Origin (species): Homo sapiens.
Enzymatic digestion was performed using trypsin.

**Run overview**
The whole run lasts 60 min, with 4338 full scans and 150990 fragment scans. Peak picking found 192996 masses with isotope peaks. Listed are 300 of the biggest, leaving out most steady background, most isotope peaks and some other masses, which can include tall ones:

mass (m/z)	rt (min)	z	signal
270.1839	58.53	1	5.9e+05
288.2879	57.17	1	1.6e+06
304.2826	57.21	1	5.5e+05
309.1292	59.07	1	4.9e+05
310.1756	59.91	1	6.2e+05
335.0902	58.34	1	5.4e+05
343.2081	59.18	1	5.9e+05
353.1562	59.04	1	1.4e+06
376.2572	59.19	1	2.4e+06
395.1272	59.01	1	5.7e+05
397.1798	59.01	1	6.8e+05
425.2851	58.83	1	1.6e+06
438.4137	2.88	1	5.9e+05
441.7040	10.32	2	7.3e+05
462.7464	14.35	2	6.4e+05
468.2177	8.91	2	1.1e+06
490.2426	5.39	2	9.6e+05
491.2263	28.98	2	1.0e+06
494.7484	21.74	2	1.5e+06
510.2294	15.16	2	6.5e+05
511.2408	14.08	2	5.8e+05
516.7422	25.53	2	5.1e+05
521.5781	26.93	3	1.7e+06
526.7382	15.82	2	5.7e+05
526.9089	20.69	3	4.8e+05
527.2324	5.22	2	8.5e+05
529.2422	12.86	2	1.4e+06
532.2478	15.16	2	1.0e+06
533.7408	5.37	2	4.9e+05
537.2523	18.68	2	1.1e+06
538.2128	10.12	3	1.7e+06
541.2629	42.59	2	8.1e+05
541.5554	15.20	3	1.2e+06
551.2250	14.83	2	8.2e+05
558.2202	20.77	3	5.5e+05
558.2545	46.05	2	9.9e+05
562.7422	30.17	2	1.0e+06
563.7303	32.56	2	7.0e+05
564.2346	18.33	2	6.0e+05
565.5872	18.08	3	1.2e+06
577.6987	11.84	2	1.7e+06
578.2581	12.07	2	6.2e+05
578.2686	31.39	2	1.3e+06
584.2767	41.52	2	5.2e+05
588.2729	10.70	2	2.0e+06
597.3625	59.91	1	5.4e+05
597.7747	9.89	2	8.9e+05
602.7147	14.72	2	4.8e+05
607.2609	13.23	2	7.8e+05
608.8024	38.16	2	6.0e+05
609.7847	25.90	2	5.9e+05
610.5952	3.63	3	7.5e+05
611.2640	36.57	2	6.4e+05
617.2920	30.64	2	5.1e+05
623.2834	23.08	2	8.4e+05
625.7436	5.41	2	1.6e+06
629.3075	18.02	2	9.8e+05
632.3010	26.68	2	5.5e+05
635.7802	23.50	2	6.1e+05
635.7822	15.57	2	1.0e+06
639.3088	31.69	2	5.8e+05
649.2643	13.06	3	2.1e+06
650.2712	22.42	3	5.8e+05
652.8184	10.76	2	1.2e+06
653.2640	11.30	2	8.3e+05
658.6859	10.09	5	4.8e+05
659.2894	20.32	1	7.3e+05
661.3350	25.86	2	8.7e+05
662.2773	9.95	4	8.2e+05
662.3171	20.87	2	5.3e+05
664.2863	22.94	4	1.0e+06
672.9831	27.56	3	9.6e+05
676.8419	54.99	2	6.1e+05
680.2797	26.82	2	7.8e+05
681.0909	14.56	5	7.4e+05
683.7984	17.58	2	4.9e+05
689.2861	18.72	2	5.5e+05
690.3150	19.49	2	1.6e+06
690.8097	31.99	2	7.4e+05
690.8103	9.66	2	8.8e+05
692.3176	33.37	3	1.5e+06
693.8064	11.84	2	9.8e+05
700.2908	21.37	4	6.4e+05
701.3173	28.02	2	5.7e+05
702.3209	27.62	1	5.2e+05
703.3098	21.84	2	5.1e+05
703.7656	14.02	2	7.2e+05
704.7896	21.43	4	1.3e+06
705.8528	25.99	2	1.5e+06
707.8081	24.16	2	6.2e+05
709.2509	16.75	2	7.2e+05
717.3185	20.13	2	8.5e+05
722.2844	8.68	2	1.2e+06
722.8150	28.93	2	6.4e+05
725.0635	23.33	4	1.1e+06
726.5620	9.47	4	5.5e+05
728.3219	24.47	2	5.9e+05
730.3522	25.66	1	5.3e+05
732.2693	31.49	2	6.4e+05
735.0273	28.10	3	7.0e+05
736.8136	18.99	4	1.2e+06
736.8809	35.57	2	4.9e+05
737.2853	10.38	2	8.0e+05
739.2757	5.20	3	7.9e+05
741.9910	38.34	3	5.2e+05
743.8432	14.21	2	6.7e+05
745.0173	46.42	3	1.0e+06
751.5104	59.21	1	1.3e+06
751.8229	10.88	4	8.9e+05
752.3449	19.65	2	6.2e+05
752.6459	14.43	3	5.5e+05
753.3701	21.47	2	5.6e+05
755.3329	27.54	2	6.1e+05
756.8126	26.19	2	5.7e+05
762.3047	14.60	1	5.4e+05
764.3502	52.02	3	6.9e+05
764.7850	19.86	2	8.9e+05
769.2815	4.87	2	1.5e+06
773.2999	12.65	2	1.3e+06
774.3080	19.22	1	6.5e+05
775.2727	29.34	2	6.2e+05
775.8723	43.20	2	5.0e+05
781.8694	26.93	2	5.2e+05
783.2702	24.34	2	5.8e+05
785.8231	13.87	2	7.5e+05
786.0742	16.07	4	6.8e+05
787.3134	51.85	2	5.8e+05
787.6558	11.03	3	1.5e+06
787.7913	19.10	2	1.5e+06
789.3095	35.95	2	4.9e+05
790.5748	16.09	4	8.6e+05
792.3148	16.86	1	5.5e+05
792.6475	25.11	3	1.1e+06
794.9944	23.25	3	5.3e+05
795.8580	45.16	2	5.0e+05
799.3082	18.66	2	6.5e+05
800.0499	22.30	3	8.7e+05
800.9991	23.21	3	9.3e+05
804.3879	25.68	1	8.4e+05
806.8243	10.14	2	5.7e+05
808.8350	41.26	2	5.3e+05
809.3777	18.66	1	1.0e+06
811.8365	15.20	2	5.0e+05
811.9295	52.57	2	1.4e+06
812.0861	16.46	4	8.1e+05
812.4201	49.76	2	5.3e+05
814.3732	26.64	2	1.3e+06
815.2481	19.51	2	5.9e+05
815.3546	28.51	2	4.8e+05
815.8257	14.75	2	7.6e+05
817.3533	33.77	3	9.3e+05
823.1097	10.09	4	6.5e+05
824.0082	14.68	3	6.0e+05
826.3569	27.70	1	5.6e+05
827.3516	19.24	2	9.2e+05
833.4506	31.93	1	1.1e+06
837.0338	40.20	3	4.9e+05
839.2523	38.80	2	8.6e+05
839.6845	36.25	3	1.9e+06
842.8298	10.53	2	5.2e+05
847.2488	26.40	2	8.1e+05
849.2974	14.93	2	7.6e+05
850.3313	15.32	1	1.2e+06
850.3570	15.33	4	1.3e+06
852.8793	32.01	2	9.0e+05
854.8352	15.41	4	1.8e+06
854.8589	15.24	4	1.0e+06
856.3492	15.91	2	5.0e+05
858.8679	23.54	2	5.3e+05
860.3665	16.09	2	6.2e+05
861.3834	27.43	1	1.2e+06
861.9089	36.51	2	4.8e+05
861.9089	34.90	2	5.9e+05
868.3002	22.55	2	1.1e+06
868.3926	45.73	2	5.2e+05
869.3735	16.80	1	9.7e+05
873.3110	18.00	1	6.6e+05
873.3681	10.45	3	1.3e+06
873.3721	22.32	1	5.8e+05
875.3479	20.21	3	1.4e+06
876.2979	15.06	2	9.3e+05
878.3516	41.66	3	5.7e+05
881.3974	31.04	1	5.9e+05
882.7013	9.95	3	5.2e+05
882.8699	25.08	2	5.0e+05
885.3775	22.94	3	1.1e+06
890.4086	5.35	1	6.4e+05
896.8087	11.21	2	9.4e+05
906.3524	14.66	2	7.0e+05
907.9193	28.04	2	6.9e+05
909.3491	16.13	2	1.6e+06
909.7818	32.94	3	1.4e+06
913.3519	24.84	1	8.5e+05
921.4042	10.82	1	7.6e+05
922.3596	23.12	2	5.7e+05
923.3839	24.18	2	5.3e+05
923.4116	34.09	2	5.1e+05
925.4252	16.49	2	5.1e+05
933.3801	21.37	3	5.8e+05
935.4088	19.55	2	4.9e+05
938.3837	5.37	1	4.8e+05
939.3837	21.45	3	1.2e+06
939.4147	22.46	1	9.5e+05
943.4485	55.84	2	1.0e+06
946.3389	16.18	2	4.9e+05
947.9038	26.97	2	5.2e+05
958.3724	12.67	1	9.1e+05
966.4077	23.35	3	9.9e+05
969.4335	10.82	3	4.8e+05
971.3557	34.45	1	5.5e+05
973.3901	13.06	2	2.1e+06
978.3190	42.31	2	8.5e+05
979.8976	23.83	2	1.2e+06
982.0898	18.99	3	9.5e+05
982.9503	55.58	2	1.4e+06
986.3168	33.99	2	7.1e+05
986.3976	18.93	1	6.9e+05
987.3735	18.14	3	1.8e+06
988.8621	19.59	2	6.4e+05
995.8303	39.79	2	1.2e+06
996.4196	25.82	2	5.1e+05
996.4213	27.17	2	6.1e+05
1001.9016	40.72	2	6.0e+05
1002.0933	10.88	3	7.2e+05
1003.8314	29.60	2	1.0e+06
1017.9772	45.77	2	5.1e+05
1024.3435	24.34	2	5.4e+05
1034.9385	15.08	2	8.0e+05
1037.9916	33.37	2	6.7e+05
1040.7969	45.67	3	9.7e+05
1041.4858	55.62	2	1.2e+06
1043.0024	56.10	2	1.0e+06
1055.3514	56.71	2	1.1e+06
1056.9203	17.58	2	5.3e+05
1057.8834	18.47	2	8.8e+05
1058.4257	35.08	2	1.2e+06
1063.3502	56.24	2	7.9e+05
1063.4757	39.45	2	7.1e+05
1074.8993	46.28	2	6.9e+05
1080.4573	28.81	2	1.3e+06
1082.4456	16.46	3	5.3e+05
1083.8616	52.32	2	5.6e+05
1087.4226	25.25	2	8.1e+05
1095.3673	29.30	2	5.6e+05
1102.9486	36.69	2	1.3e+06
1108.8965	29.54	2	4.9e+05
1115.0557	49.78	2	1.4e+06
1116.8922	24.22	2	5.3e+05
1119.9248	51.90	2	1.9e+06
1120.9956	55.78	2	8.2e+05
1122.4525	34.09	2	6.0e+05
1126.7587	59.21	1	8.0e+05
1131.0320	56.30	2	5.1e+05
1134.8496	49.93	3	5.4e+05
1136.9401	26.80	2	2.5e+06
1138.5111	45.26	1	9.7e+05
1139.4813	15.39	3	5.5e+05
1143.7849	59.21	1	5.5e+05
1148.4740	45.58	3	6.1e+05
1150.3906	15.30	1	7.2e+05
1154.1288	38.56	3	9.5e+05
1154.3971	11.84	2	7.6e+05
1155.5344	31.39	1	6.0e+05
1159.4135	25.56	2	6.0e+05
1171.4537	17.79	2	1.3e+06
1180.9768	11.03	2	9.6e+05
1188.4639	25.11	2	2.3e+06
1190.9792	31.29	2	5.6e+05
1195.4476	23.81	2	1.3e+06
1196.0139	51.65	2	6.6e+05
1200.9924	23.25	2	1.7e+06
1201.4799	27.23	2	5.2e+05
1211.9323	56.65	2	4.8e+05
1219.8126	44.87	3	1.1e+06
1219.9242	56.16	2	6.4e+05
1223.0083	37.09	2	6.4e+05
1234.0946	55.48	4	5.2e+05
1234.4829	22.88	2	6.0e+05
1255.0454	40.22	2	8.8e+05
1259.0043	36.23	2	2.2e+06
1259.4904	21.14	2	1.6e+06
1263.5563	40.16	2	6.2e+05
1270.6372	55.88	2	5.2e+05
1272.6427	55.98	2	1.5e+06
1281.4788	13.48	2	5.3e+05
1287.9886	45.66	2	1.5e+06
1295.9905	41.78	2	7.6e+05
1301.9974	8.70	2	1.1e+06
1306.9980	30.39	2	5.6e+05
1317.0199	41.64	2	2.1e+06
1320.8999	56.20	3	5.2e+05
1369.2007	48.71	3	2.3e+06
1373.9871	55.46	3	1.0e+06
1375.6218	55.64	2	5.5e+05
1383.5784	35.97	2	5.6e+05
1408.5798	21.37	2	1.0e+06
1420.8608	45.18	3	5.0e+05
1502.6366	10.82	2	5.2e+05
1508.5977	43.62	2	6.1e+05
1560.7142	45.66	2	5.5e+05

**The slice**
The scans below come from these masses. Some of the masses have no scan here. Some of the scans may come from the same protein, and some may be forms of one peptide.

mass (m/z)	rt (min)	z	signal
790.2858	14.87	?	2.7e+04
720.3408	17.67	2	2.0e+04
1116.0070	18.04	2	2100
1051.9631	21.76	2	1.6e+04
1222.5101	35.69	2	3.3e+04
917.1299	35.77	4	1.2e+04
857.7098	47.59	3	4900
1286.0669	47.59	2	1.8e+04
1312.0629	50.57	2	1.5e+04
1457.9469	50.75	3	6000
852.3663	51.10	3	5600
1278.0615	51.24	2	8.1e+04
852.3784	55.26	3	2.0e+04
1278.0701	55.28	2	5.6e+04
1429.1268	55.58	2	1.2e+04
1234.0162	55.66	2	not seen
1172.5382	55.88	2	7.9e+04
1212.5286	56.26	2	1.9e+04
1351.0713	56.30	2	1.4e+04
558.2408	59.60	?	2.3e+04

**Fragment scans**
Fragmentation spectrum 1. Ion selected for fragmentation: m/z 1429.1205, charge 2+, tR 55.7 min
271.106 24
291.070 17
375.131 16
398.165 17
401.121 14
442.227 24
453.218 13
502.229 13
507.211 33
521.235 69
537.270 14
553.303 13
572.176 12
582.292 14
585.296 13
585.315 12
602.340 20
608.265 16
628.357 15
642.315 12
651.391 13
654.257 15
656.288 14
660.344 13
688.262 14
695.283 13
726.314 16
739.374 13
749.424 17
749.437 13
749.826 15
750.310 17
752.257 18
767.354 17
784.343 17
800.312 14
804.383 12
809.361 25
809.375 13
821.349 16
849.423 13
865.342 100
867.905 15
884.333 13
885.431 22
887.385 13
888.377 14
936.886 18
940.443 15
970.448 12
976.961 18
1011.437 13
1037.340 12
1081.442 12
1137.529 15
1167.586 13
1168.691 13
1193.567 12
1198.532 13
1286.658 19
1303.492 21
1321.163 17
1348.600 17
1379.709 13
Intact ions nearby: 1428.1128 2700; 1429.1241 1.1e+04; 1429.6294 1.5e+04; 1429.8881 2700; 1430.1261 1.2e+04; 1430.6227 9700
Peak annotations:
521.24  y5
608.27  y6
752.26  b6
865.34  b7
767.35  b7-H3PO4
Leading candidate: RSDS[Phospho]PEIPFQAAAGPSDGLDASSPGNSF (low); else RS[Phospho]DSPEIPFQAAAGPSDGLDASSPGNSF (very low)

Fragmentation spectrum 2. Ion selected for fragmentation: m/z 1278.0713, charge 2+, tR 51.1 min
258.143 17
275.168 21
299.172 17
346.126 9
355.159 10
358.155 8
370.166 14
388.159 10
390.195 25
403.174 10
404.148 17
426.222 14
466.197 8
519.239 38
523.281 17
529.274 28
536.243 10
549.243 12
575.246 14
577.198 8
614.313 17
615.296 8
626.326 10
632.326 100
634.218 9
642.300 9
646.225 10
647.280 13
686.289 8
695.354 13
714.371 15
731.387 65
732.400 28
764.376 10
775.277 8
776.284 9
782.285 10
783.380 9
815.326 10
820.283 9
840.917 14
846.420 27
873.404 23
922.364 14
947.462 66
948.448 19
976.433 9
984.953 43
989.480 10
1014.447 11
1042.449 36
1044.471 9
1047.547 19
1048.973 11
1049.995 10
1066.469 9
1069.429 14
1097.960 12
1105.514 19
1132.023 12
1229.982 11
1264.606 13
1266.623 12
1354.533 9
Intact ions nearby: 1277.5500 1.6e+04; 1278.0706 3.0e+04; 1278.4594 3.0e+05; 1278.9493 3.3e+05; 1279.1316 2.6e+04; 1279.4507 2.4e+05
Peak annotations:
275.17  y2
390.20  y3
519.24  y4
632.33  y5
731.39  y6
846.42  y7
947.46  y8
1264.61  y11
1042.45  y19++
529.27  b5
626.33  b6
258.14  y2-NH3
614.31  y5-H2O
615.30  y5-NH3
714.37  y6-NH3
1097.96  y20-NH3++
695.35  b7-H2O
299.17  IQG internal
577.20  PSS[Phospho]PQ internal
634.22  PSS[Phospho]PQG internal
Leading candidate: MVIQGPSS[Phospho]PQGEAM[Oxidation]VTDVLEDQK (moderate); else MVIQGPS[Phospho]SPQGEAM[Oxidation]VTDVLEDQK (very low)

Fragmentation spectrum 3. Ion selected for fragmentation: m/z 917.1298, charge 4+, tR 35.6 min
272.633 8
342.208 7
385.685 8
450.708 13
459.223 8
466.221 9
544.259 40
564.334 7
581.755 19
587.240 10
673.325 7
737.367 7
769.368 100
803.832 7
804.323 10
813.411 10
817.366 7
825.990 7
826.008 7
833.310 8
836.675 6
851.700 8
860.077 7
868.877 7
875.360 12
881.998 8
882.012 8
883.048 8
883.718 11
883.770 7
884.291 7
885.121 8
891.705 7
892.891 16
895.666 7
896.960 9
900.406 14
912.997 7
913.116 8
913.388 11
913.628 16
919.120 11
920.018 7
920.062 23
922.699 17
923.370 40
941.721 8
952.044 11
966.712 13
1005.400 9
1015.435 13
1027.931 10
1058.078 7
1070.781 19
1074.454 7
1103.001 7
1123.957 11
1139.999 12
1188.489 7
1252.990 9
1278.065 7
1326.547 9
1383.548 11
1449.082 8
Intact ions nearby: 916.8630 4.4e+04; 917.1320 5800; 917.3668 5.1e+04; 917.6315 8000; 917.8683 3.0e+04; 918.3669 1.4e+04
Peak annotations:
544.26  y5
272.63  y5++
769.37  y7
900.41  y8
450.71  y8++
1015.44  y9
581.76  y10++
803.83  y14++
459.22  b5
1383.55  b26++
922.70  b26+++
1449.08  b27++
1027.93  y18-NH3++
804.32  b8-H2O
875.36  b9-H2O
Leading candidate: GSGEKPVS[Phospho]APGDDTESLHSQGEEEFDMPQPPHGH (very low); else GS[Phospho]GEKPVSAPGDDTESLHSQGEEEFDMPQPPHGH (very low)

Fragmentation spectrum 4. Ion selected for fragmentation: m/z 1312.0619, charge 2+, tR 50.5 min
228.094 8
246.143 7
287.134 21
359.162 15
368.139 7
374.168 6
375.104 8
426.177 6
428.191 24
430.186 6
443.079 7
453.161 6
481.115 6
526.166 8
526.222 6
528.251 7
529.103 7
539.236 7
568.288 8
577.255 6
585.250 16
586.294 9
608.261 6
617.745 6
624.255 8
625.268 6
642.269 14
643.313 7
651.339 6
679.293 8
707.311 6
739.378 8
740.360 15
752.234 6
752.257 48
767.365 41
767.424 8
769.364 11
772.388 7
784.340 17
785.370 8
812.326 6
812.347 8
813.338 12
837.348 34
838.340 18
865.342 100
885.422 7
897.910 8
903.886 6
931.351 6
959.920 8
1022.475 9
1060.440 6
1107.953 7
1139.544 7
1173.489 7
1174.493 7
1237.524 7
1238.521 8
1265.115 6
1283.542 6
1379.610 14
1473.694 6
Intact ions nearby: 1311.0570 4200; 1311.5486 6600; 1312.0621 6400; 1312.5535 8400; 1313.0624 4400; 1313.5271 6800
Peak annotations:
287.13  y3
374.17  y4
1173.49  y13
359.16  b3
526.17  b4
752.26  b6
865.34  b7
1237.52  b10
1379.61  b12
903.89  b17++
428.19  b4-H3PO4
767.37  b7-H3PO4
1139.54  b10-H3PO4
837.35  a7
585.25  PSDGLD internal
586.29  PFQAAA internal
1174.49  y13 iso1
1238.52  b10 iso1
Leading candidate: RSDS[Phospho]PEIPFQAAAGPSDGLDASSPGN (moderate); else RS[Phospho]DSPEIPFQAAAGPSDGLDASSPGN (very low)

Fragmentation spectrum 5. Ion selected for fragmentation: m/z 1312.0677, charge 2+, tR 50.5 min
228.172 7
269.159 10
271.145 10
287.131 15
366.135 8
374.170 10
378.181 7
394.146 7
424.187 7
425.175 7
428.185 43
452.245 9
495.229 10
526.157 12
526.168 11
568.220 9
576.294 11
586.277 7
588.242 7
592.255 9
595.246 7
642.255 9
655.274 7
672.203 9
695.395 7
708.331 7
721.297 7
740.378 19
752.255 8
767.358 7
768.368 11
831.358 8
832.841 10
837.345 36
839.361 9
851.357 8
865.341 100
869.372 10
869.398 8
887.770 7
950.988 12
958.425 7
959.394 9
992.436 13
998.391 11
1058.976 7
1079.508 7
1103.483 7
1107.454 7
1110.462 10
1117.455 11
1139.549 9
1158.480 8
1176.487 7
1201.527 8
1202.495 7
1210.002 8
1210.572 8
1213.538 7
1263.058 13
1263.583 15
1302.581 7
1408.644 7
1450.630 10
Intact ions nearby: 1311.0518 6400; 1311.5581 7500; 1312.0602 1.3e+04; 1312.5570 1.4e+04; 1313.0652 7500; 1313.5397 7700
Peak annotations:
287.13  y3
374.17  y4
526.17  b4
752.26  b6
865.34  b7
1450.63  b13
428.19  b4-H3PO4
767.36  b7-H3PO4
1139.55  b10-H3PO4
1210.57  b11-H3PO4
837.35  a7
1263.06  p-H3PO4++
Leading candidate: RSDS[Phospho]PEIPFQAAAGPSDGLDASSPGN (moderate); else RS[Phospho]DSPEIPFQAAAGPSDGLDASSPGN (very low)

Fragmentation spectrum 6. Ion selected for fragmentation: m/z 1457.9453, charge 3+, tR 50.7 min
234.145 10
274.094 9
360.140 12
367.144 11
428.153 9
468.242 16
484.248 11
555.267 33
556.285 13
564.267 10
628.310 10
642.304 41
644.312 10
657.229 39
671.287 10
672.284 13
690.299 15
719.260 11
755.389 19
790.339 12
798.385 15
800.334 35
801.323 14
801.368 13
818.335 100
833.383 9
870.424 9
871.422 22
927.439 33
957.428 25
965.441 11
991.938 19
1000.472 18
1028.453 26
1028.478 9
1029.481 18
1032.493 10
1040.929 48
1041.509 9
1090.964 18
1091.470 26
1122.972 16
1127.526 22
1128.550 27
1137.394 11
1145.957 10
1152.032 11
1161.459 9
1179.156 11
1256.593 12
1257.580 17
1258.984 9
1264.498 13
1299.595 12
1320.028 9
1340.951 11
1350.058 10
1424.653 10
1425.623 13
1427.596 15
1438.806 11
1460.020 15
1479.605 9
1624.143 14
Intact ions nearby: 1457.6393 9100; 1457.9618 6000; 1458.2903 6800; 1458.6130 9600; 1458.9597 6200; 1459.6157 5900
Peak annotations:
234.15  y2
468.24  y4
555.27  y5
642.30  y6
755.39  y7
870.42  y8
927.44  y9
1299.60  y13
1040.93  y21++
1350.06  y26++
818.34  b7
1028.48  b9
1127.53  b10
1256.59  b11
1425.62  y15-H3PO4
991.94  y21-H3PO4++
671.29  b6-H2O
800.33  b7-H2O
790.34  a7
1000.47  a9
360.14  TEE internal
Leading candidate: VTEETEEPIVEC[Carbamidomethyl]QEC[Carbamidomethyl]ETEVSPSQTGGS[Phospho]SGDLGDISSFSSK (low); else VTEETEEPIVEC[Carbamidomethyl]QEC[Carbamidomethyl]ETEVS[Phospho]PSQTGGSSGDLGDISSFSSK (very low)

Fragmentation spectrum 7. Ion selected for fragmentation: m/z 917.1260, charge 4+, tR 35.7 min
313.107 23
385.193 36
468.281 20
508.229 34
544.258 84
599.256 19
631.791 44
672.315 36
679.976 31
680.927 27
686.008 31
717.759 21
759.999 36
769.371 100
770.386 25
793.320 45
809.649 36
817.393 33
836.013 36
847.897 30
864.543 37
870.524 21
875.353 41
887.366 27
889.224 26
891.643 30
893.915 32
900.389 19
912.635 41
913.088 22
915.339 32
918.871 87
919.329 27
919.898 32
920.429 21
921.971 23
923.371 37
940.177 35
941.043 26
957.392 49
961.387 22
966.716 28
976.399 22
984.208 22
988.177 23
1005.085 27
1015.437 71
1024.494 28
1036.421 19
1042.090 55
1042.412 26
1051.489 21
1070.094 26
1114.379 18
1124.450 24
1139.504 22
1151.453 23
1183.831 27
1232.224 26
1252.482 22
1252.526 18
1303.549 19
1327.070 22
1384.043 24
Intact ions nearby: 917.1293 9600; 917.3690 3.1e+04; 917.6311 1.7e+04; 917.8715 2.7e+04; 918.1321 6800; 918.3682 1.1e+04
Peak annotations:
544.26  y5
672.32  y6
769.37  y7
385.19  y7++
1015.44  y9
508.23  y9++
1252.53  b24++
875.35  b9-H2O
957.39  b19-H2O++
912.64  p-H2O++++
Leading candidate: GS[Phospho]GEKPVSAPGDDTESLHSQGEEEFDMPQPPHGH (low); else GSGEKPVS[Phospho]APGDDTESLHSQGEEEFDMPQPPHGH (very low)

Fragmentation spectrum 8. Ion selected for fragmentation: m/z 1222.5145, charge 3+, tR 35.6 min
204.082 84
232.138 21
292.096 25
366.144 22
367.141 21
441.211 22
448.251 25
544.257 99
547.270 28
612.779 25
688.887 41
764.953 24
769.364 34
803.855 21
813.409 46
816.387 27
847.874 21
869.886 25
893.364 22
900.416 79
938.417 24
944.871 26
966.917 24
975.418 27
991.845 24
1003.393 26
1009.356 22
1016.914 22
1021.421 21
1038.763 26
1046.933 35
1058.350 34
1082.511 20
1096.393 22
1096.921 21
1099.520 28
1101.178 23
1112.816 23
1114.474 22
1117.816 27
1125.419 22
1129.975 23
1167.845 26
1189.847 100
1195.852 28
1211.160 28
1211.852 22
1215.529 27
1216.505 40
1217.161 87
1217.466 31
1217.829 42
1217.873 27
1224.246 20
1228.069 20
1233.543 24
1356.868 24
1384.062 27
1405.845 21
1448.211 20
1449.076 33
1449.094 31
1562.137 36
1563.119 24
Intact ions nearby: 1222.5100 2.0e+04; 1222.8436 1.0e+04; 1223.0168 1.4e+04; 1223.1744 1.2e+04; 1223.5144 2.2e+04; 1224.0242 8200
Peak annotations:
544.26  y5
769.36  y7
900.42  y8
813.41  b9
1082.51  b12
1449.08  b27++
441.21  b5-H2O
1021.42  b20-H2O++
1189.85  p-H3PO4+++
1216.51  p-H2O+++
Leading candidate: GSGEKPVSAPGDDTESLHS[Phospho]QGEEEFDMPQPPHGH (very low); else GSGEKPVSAPGDDTES[Phospho]LHSQGEEEFDMPQPPHGH (very low); else GSGEKPVSAPGDDT[Phospho]ESLHSQGEEEFDMPQPPHGH (very low)

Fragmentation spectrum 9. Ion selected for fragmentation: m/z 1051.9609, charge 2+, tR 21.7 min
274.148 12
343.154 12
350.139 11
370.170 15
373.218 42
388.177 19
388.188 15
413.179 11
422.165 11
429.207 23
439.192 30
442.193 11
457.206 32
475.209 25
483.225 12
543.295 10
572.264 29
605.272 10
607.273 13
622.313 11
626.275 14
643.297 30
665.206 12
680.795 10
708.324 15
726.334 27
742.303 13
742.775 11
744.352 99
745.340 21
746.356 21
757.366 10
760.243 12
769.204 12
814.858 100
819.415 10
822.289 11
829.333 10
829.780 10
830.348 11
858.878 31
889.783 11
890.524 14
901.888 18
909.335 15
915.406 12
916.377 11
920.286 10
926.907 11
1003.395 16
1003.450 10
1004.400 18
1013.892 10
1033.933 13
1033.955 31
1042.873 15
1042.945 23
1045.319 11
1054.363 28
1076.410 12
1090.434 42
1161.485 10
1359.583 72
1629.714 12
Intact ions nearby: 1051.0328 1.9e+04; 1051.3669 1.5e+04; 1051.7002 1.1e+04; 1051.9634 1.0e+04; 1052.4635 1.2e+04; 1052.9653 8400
Peak annotations:
373.22  y3
742.30  y6
829.33  y7
916.38  y8
1003.40  y9
1090.43  y10
1161.49  y11
1359.58  y13
814.86  y16++
901.89  y18++
388.18  b4
475.21  b5
572.26  b6
643.30  b7
744.35  b8
370.17  b4-H2O
457.21  b5-H2O
626.28  b7-NH3
726.33  b8-H2O
1042.95  p-H2O++
1004.40  y9 iso1
Leading candidate: SNVSSPATPTASSSSSTT[Phospho]PTR (moderate); else SNVSSPATPTASSSSS[Phospho]TTPTR (very low); else SNVSSPATPTASSSSST[Phospho]TPTR (very low)

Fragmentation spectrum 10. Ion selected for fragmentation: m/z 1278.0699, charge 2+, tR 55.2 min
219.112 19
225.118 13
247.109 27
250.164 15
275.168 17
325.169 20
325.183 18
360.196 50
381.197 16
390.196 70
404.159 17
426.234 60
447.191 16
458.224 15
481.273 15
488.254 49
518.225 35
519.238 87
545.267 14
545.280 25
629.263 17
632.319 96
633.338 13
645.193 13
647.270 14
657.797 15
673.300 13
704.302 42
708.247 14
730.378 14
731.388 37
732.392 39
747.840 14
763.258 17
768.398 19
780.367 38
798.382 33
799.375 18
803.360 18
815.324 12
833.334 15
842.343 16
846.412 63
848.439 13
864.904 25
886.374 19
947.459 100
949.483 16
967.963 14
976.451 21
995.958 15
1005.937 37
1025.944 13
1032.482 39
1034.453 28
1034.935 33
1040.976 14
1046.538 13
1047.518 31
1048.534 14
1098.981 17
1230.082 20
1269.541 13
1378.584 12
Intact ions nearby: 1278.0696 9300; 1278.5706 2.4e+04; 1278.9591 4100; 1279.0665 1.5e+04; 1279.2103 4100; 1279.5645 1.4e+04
Peak annotations:
275.17  y2
390.20  y3
519.24  y4
632.32  y5
731.39  y6
846.41  y7
947.46  y8
1046.54  y9
1005.94  y18++
1034.45  y19++
247.11  b2
360.20  b3
488.25  b4
545.28  b5
1378.58  b13
864.90  y16-H3PO4++
1025.94  y19-NH3++
481.27  b5-CH4SO
798.38  b8-H3PO4
219.11  a2
1269.54  p-NH3++
447.19  MVTD internal
Leading candidate: M[Oxidation]VIQGPSS[Phospho]PQGEAMVTDVLEDQK (high); else M[Oxidation]VIQGPS[Phospho]SPQGEAMVTDVLEDQK (very low)

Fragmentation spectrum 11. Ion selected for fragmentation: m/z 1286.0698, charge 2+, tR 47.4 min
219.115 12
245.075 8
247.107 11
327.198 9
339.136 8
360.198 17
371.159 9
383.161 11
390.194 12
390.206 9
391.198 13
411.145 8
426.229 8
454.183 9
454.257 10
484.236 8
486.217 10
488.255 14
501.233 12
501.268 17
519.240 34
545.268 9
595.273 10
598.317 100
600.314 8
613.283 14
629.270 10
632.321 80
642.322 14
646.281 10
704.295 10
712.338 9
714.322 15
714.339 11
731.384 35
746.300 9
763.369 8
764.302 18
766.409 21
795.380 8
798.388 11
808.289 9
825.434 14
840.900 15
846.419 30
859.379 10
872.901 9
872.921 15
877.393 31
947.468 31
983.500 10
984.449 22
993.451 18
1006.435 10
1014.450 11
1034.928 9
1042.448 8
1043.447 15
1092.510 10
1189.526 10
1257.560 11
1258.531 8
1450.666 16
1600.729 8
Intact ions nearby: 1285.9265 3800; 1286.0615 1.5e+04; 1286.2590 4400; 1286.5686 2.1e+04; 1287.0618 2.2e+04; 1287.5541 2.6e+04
Against scan 10, the neutral mass is about 16.00 Da heavier. Shared peaks include scan 10's b4, b5, y3, y4, y5, y6, y7 and y8. Shifted by that mass, divided by the ion's charge: scan 10's y19++ to 1042.45.
Peak annotations:
390.19  y3
519.24  y4
632.32  y5
731.38  y6
846.42  y7
947.47  y8
1450.67  y13
1042.45  y19++
247.11  b2
360.20  b3
488.26  b4
545.27  b5
642.32  b6
501.23  y4-H2O
872.90  y16-H3PO4++
993.45  y19-H3PO4++
712.34  b7-NH3
798.39  b8-H3PO4
219.12  a2
486.22  LEDQ internal
Leading candidate: M[Oxidation]VIQGPSS[Phospho]PQGEAM[Oxidation]VTDVLEDQK (high)

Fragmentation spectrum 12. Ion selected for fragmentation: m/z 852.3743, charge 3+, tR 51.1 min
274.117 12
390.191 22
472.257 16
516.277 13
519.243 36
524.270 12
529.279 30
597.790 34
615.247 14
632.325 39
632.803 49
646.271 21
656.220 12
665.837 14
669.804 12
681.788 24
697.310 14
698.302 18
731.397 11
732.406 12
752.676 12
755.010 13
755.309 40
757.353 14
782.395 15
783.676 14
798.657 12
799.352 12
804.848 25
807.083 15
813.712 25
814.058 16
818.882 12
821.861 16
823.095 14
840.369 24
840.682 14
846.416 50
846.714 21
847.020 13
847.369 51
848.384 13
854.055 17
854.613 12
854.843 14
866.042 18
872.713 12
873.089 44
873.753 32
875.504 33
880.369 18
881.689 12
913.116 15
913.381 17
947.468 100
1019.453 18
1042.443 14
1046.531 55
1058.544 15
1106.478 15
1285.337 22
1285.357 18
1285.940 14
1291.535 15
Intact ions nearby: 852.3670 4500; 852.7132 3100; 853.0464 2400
Same neutral mass as scan 10, in a different charge state, but 4 min earlier. A modification may sit on another residue here, which would move the fragments between the two sites. The peaks in common include scan 10's y3, y4, y5, y6, y7, y8 and y9.
Peak annotations:
390.19  y3
519.24  y4
632.33  y5
731.40  y6
846.42  y7
947.47  y8
1046.53  y9
632.80  y11++
1042.44  y19++
1106.48  y20++
472.26  b4
529.28  b5
880.37  b8
1291.54  b12
913.38  y16-NH3++
782.40  b8-H3PO4
846.71  p-NH3+++
Leading candidate: MVIQGPSS[Phospho]PQGEAM[Oxidation]VTDVLEDQK (moderate); else MVIQGPS[Phospho]SPQGEAM[Oxidation]VTDVLEDQK (very low)

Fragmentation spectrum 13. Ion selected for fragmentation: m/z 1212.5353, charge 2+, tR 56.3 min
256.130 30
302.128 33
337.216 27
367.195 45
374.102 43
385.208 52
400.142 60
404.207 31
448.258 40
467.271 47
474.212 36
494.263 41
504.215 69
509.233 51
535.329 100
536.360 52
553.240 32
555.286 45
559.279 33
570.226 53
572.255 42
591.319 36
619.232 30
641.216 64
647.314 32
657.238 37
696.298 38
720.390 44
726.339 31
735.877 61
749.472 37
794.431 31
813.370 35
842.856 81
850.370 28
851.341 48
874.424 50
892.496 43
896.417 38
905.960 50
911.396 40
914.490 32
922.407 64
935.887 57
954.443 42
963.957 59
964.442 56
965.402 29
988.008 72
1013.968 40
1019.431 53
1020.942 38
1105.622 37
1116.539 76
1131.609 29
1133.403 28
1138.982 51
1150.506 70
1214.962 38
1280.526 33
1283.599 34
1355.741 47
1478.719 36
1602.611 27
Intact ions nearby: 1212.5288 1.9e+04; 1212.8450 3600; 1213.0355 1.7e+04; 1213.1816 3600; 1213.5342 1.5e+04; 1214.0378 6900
Peak annotations:
474.21  y4
641.22  y5
965.40  y8
1602.61  y13
555.29  b6
696.30  y12-H3PO4++
Leading candidate: ETAVPGPLGIEDIS[Phospho]PNLS[Phospho]PDDK (low); else ET[Phospho]AVPGPLGIEDISPNLS[Phospho]PDDK (very low)

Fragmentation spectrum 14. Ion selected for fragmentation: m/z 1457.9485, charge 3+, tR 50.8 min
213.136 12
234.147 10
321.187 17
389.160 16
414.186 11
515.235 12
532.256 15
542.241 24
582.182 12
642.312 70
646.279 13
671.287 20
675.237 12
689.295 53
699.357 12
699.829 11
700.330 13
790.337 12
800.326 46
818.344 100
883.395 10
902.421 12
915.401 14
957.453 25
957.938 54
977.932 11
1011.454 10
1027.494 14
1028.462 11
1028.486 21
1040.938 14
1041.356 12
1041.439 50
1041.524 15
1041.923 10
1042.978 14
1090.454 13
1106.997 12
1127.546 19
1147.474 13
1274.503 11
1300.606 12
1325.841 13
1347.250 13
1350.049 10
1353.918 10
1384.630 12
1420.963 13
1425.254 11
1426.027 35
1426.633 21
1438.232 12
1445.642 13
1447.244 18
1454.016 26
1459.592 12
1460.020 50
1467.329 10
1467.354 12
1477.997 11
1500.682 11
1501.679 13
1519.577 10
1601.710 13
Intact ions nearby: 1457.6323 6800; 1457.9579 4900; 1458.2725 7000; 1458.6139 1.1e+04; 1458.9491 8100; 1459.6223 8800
Peak annotations:
234.15  y2
642.31  y6
1500.68  y16
1601.71  y17
957.45  y20++
1040.94  y21++
1090.45  y22++
1350.05  y26++
689.30  b6
818.34  b7
915.40  b8
1028.49  b9
1127.55  b10
1426.63  y15-NH3
542.24  b5-H2O
671.29  b6-H2O
800.33  b7-H2O
1501.68  y16 iso1
Leading candidate: VTEETEEPIVEC[Carbamidomethyl]QEC[Carbamidomethyl]ETEVS[Phospho]PSQTGGSSGDLGDISSFSSK (moderate); else VTEETEEPIVEC[Carbamidomethyl]QEC[Carbamidomethyl]ETEVSPS[Phospho]QTGGSSGDLGDISSFSSK (very low)

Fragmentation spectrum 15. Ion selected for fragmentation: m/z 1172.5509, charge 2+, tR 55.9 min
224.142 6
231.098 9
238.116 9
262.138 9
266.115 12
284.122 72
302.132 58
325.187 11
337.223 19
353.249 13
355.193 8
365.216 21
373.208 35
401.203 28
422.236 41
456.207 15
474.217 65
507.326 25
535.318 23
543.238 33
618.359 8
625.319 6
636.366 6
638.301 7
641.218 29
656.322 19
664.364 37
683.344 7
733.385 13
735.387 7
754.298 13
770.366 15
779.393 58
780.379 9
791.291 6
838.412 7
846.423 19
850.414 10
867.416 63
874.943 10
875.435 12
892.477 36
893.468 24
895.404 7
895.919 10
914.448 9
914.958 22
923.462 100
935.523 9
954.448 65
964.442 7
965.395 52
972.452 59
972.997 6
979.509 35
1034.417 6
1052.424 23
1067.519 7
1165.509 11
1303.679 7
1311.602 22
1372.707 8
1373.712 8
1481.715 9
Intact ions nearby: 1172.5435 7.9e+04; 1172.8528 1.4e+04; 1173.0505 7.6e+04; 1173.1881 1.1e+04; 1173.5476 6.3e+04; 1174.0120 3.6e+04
Peak annotations:
262.14  y2
474.22  y4
641.22  y5
754.30  y6
965.40  y8
1052.42  y9
1165.51  y10
895.40  y16++
972.45  y18++
231.10  b2
302.13  b3
401.20  b4
935.52  b10
456.21  y4-H2O
543.24  y5-H3PO4
656.32  y6-H3PO4
770.37  y7-H3PO4
867.42  y8-H3PO4
954.45  y9-H3PO4
1034.42  y9-H2O
1067.52  y10-H3PO4
1311.60  y12-H3PO4
1481.72  y14-H3PO4
846.42  y16-H3PO4++
874.94  y17-H3PO4++
923.46  y18-H3PO4++
973.00  y19-H3PO4++
284.12  b3-H2O
373.21  a4
325.19  PNL internal
365.22  PGPL internal
422.24  PGPLG internal
535.32  PGPLGI internal
625.32  PLGIED internal
Leading candidate: ETAVPGPLGIEDISPNLS[Phospho]PDDK (very high)

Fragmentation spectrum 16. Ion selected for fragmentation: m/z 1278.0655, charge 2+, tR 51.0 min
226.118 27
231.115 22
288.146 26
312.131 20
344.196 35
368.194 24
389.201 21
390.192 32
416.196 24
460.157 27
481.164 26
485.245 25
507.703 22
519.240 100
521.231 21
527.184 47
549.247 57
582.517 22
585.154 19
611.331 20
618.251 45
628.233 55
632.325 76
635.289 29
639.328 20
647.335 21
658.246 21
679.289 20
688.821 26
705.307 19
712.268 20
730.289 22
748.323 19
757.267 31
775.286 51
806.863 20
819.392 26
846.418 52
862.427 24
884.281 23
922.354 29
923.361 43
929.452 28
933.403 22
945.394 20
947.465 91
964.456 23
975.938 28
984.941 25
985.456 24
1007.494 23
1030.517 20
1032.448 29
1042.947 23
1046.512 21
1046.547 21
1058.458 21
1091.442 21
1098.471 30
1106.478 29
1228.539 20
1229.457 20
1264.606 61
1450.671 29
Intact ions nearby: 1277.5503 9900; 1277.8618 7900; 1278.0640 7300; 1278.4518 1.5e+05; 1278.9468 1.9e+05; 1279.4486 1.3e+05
The same precursor as scan 10, but 4 min earlier. A modification may sit on another residue here, which would move the fragments between the two sites. Shared peaks include scan 10's y3, y4, y5, y7, y8 and y9.
Peak annotations:
390.19  y3
519.24  y4
632.33  y5
846.42  y7
947.47  y8
1046.55  y9
1264.61  y11
1450.67  y13
1106.48  y20++
231.12  b2
344.20  b3
929.45  y8-H2O
688.82  y12-NH3++
1007.49  b10-H3PO4
Leading candidate: MVIQGPSS[Phospho]PQGEAM[Oxidation]VTDVLEDQK (moderate); else MVIQGPS[Phospho]SPQGEAM[Oxidation]VTDVLEDQK (very low)

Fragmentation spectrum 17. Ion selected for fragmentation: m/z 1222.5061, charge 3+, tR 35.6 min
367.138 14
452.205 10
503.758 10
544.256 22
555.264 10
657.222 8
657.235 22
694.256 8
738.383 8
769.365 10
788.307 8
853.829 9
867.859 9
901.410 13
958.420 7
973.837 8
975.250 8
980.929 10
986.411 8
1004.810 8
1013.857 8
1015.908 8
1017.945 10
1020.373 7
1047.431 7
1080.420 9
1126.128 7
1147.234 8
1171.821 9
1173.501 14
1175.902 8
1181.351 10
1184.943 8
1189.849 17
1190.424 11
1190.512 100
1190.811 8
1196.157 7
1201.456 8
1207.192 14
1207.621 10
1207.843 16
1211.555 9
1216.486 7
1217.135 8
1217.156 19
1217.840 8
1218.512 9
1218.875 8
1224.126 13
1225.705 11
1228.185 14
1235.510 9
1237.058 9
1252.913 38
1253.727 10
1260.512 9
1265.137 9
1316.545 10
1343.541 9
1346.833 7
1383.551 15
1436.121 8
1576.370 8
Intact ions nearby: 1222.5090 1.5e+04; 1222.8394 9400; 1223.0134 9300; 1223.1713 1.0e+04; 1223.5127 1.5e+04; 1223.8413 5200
Peak annotations:
544.26  y5
769.37  y7
867.86  y15++
1047.43  b11
1383.55  b26++
1189.85  p-H3PO4+++
1216.49  p-H2O+++
Leading candidate: GSGEKPVS[Phospho]APGDDTESLHSQGEEEFDMPQPPHGH (very low); else GSGEKPVSAPGDDTESLHS[Phospho]QGEEEFDMPQPPHGH (very low); else GS[Phospho]GEKPVSAPGDDTESLHSQGEEEFDMPQPPHGH (very low); else GSGEKPVSAPGDDTES[Phospho]LHSQGEEEFDMPQPPHGH (very low)

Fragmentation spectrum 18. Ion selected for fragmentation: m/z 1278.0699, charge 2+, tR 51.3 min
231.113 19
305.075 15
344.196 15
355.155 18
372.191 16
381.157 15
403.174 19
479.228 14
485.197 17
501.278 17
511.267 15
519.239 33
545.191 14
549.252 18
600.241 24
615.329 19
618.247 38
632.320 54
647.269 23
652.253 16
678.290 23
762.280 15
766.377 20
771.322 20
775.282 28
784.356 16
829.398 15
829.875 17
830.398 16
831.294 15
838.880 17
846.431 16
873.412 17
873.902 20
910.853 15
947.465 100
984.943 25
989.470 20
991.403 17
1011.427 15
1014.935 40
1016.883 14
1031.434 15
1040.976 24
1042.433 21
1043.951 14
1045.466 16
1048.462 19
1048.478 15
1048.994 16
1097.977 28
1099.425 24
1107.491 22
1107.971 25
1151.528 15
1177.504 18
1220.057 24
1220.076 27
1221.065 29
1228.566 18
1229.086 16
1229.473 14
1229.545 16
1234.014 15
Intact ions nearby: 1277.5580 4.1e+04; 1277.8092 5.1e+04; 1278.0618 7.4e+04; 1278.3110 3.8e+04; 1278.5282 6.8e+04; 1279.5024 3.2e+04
Same precursor as scan 10, but 4 min earlier. A modification may sit on another residue here, which would move the fragments between the two sites. Recurring here: scan 10's y4, y5, y7 and y8.
Peak annotations:
519.24  y4
632.32  y5
846.43  y7
947.47  y8
1042.43  y19++
231.11  b2
344.20  b3
372.19  y3-H2O
829.40  y7-NH3
829.88  y15-NH3++
1097.98  y20-NH3++
511.27  b5-H2O
1229.09  p-H3PO4++
Leading candidate: MVIQGPSS[Phospho]PQGEAM[Oxidation]VTDVLEDQK (moderate); else MVIQGPS[Phospho]SPQGEAM[Oxidation]VTDVLEDQK (very low)

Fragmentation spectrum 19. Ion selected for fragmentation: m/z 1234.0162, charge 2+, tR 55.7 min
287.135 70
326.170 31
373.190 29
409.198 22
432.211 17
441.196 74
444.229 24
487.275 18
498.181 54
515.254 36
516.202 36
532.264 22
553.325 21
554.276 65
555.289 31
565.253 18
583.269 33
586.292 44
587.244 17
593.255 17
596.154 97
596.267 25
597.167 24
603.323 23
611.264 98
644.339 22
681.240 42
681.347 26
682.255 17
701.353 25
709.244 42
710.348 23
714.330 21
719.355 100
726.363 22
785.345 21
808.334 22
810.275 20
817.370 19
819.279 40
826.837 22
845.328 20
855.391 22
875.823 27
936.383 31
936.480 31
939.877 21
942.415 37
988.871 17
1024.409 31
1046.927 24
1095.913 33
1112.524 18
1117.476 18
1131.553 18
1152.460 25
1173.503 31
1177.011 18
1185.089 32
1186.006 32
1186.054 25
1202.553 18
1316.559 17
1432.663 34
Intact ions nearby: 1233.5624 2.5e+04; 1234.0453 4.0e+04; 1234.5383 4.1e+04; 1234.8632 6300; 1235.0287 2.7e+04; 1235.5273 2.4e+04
Peak annotations:
287.14  y3
817.37  y9
1173.50  y13
596.15  b5
709.24  b6
1152.46  b10
498.18  b5-H3PO4
611.26  b6-H3PO4
855.39  b8-H3PO4
373.19  PFQ internal
Leading candidate: SDS[Phospho]PEIPFQAAAGPSDGLDASSPGN (low); else S[Phospho]DSPEIPFQAAAGPSDGLDASSPGN (very low)

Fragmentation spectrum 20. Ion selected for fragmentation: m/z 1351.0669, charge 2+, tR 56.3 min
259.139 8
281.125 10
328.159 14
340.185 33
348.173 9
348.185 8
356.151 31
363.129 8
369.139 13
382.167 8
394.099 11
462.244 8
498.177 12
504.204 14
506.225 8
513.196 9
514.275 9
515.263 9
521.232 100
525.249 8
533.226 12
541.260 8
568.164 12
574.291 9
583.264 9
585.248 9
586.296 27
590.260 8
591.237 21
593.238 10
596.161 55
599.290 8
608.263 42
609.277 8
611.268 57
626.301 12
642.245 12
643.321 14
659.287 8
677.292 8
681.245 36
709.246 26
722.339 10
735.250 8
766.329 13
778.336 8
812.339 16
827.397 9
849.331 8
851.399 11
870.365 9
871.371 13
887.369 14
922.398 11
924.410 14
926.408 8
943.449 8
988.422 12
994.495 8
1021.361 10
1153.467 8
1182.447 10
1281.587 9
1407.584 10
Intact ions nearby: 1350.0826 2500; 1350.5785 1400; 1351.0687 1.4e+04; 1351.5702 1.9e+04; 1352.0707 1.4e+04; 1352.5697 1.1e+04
Peak annotations:
521.23  y5
608.26  y6
766.33  y8
1407.58  y15
596.16  b5
709.25  b6
504.20  y5-NH3
590.26  y6-H2O
591.24  y6-NH3
677.29  y7-H2O
369.14  b4-H3PO4
498.18  b5-H3PO4
611.27  b6-H3PO4
568.16  a5
681.25  a6
340.19  PEI internal
394.10  S[Phospho]PE internal
585.25  PSDGLD internal
586.30  PFQAAA internal
Leading candidate: SDS[Phospho]PEIPFQAAAGPSDGLDASSPGNSF (low); else S[Phospho]DSPEIPFQAAAGPSDGLDASSPGNSF (very low)

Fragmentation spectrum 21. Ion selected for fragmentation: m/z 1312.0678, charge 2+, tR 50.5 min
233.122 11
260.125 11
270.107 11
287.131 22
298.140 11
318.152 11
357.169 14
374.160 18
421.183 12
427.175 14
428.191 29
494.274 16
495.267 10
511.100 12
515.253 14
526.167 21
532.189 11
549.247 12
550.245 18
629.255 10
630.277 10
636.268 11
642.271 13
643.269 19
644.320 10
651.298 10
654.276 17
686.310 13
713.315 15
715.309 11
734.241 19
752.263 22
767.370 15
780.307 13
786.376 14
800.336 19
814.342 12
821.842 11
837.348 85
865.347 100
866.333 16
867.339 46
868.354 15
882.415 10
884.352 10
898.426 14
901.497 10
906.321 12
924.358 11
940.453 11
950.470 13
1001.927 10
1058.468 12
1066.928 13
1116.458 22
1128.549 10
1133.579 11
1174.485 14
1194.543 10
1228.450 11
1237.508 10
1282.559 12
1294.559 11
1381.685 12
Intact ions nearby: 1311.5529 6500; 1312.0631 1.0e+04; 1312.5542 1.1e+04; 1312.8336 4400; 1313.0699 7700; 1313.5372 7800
Peak annotations:
287.13  y3
374.16  y4
1116.46  y12
526.17  b4
752.26  b6
865.35  b7
1237.51  b10
270.11  y3-NH3
629.26  y7-H2O
800.34  y9-NH3
428.19  b4-H3PO4
654.28  b6-H3PO4
734.24  b6-H2O
767.37  b7-H3PO4
837.35  b16-H2O++
Leading candidate: RSDS[Phospho]PEIPFQAAAGPSDGLDASSPGN (low); else RS[Phospho]DSPEIPFQAAAGPSDGLDASSPGN (very low)

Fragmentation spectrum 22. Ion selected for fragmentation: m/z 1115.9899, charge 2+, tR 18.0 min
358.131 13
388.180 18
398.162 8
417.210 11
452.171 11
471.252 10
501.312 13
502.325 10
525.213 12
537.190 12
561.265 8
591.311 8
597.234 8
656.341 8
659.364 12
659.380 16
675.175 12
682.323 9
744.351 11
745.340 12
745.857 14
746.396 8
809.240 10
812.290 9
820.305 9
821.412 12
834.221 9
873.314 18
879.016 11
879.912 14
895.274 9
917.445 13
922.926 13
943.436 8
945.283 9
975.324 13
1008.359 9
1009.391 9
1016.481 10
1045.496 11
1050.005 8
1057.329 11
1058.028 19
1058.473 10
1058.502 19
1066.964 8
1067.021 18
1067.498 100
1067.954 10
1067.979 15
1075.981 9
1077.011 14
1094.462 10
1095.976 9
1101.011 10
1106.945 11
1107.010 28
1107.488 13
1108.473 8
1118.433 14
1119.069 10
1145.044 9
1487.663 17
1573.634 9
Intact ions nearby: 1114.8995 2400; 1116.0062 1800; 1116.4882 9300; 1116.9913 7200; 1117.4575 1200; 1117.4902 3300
Peak annotations:
501.31  y4
682.32  y5
1487.66  y14
388.18  b4
744.35  b8
1067.02  p-H3PO4++
1107.01  p-H2O++
1107.49  p-NH3++
Leading candidate: SNVSSPATPTASSSSSTT[Phospho]PTRK (low)

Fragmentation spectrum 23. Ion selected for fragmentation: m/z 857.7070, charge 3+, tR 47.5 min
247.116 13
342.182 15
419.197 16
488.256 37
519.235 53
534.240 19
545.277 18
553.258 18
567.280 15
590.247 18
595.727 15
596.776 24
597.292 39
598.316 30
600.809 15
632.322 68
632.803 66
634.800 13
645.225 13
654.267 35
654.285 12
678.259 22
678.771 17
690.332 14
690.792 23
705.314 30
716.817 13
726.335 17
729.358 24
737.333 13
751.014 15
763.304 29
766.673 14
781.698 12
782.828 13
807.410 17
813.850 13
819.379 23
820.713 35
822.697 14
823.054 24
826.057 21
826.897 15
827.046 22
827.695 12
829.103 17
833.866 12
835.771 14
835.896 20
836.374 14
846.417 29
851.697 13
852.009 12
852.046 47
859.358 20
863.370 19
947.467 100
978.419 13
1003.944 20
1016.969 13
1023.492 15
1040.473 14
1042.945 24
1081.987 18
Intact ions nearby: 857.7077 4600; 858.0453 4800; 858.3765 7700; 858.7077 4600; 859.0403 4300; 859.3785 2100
The same neutral mass as scan 11, at another charge and at about the same time. Recurring here: scan 11's b4, b5, y4, y5, y7 and y8.
Peak annotations:
519.24  y4
632.32  y5
846.42  y7
947.47  y8
597.29  y10++
632.80  y11++
488.26  b4
545.28  b5
729.36  b7
600.81  y11-CH4SO++
342.18  b3-H2O
1023.49  b10-H3PO4
851.70  p-H2O+++
852.05  p-NH3+++
419.20  AM[Oxidation]VT internal
Leading candidate: M[Oxidation]VIQGPSS[Phospho]PQGEAM[Oxidation]VTDVLEDQK (high); else M[Oxidation]VIQGPS[Phospho]SPQGEAM[Oxidation]VTDVLEDQK (very low)

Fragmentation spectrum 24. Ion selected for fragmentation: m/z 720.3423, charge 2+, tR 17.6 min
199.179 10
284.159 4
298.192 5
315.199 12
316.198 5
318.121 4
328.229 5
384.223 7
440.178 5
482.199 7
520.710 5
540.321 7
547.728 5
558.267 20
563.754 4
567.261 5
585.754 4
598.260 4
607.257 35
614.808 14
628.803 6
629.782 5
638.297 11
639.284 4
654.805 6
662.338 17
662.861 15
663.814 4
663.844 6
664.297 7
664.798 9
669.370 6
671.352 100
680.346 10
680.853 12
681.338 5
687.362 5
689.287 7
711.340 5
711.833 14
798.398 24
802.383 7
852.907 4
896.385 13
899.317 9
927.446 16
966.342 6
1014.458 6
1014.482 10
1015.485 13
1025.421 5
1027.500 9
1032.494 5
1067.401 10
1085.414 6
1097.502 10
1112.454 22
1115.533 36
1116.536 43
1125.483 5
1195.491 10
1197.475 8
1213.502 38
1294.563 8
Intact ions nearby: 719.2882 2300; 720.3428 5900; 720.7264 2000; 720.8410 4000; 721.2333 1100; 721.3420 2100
Peak annotations:
315.20  y3
482.20  y4
638.30  y5
896.39  y7
1025.42  y8
1112.45  y9
1213.50  y10
607.26  y10++
663.81  y11++
328.23  b3
802.38  b7
1125.48  b9
384.22  y4-H3PO4
540.32  y5-H3PO4
669.37  y6-H3PO4
798.40  y7-H3PO4
440.18  y7-NH3++
927.45  y8-H3PO4
1014.48  y9-H3PO4
547.73  y9-H2O++
1115.53  y10-H3PO4
1195.49  y10-H2O
558.27  y10-H3PO4++
598.26  y10-H2O++
614.81  y11-H3PO4++
654.81  y11-H2O++
1027.50  b9-H3PO4
199.18  a2
671.35  p-H3PO4++
711.34  p-H2O++
711.83  p-NH3++
1116.54  y10-H3PO4 iso1
Leading candidate: LITSEEERS[Phospho]PAK (very high)

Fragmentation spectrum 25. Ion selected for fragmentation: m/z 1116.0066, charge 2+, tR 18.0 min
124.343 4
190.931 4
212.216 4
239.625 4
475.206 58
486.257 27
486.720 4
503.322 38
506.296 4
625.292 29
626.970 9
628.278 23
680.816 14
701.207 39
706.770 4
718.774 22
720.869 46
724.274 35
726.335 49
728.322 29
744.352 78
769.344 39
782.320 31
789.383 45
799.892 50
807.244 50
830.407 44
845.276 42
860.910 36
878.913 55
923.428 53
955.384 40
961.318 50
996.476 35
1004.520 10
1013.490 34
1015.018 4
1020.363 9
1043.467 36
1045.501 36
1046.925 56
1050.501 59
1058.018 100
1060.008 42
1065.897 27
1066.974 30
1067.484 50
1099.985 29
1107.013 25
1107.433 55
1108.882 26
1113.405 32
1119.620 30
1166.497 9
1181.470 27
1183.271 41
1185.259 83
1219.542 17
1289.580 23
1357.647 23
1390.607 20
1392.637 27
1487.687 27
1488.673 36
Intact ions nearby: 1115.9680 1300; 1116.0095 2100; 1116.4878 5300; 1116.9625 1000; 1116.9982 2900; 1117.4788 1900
Peak annotations:
1289.58  y12
1390.61  y13
1487.69  y14
878.91  y17++
475.21  b5
744.35  b8
1013.49  b11
625.29  b7-H2O
726.34  b8-H2O
996.48  b11-NH3
1107.01  p-H2O++
Leading candidate: SNVSSPATPTASSSSSTTPT[Phospho]RK (very low); else SNVSSPATPTASSSSSTT[Phospho]PTRK (very low); else SNVSSPATPTASSSSS[Phospho]TTPTRK (very low); else SNVSSPATPTASSSSST[Phospho]TPTRK (very low)

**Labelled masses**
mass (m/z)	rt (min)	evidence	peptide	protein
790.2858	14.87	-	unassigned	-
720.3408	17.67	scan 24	LITSEEERS[Phospho]PAK	TP53BP1
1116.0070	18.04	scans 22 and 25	SNVSSPATPTASSSSSTT[Phospho]PTRK (only a guess)	TP53BP1, if the peptide is right
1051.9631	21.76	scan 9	SNVSSPATPTASSSSSTT[Phospho]PTR (site uncertain)	TP53BP1
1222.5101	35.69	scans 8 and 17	GSGEKPVS[Phospho]APGDDTESLHSQGEEEFDMPQPPHGH (only a guess)	TP53BP1, if the peptide is right
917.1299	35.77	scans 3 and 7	GS[Phospho]GEKPVSAPGDDTESLHSQGEEEFDMPQPPHGH (only a guess)	TP53BP1, if the peptide is right
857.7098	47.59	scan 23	M[Oxidation]VIQGPSS[Phospho]PQGEAM[Oxidation]VTDVLEDQK (site uncertain)	TP53BP1
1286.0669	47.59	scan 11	M[Oxidation]VIQGPSS[Phospho]PQGEAM[Oxidation]VTDVLEDQK	TP53BP1
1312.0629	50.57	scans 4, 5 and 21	RSDS[Phospho]PEIPFQAAAGPSDGLDASSPGN (site uncertain)	TP53BP1
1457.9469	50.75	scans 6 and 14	VTEETEEPIVEC[Carbamidomethyl]QEC[Carbamidomethyl]ETEVS[Phospho]PSQTGGSSGDLGDISSFSSK (site uncertain)	TP53BP1
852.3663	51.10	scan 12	MVIQGPSS[Phospho]PQGEAM[Oxidation]VTDVLEDQK (site uncertain)	TP53BP1
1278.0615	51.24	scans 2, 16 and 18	MVIQGPSS[Phospho]PQGEAM[Oxidation]VTDVLEDQK (site uncertain)	TP53BP1
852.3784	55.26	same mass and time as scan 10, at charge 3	M[Oxidation]VIQGPSS[Phospho]PQGEAMVTDVLEDQK (site uncertain)	TP53BP1
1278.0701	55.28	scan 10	M[Oxidation]VIQGPSS[Phospho]PQGEAMVTDVLEDQK (site uncertain)	TP53BP1
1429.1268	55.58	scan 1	RSDS[Phospho]PEIPFQAAAGPSDGLDASSPGNSF (only a guess)	TP53BP1, if the peptide is right
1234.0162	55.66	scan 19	SDS[Phospho]PEIPFQAAAGPSDGLDASSPGN (site uncertain)	TP53BP1
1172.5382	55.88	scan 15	ETAVPGPLGIEDISPNLS[Phospho]PDDK	TP53BP1
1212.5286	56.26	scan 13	ETAVPGPLGIEDIS[Phospho]PNLS[Phospho]PDDK (uncertain)	TP53BP1, if the peptide is right
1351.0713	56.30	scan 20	SDS[Phospho]PEIPFQAAAGPSDGLDASSPGNSF (site uncertain)	TP53BP1
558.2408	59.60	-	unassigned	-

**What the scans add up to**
- Scans 2, 4, 5, 9, 10, 11, 12, 14, 15, 16, 18, 19, 20, 23 and 24: 8 peptides of TP53-binding protein 1 (TP53BP1, Q12888). These scans cover residues 1107-1129, 1269-1308, 1413-1434, 1459-1486, 1631-1651 and 1670-1681 of its 1972 residues. Scans 1, 3, 6, 7, 8, 13, 17, 21, 22 and 25 may belong here too.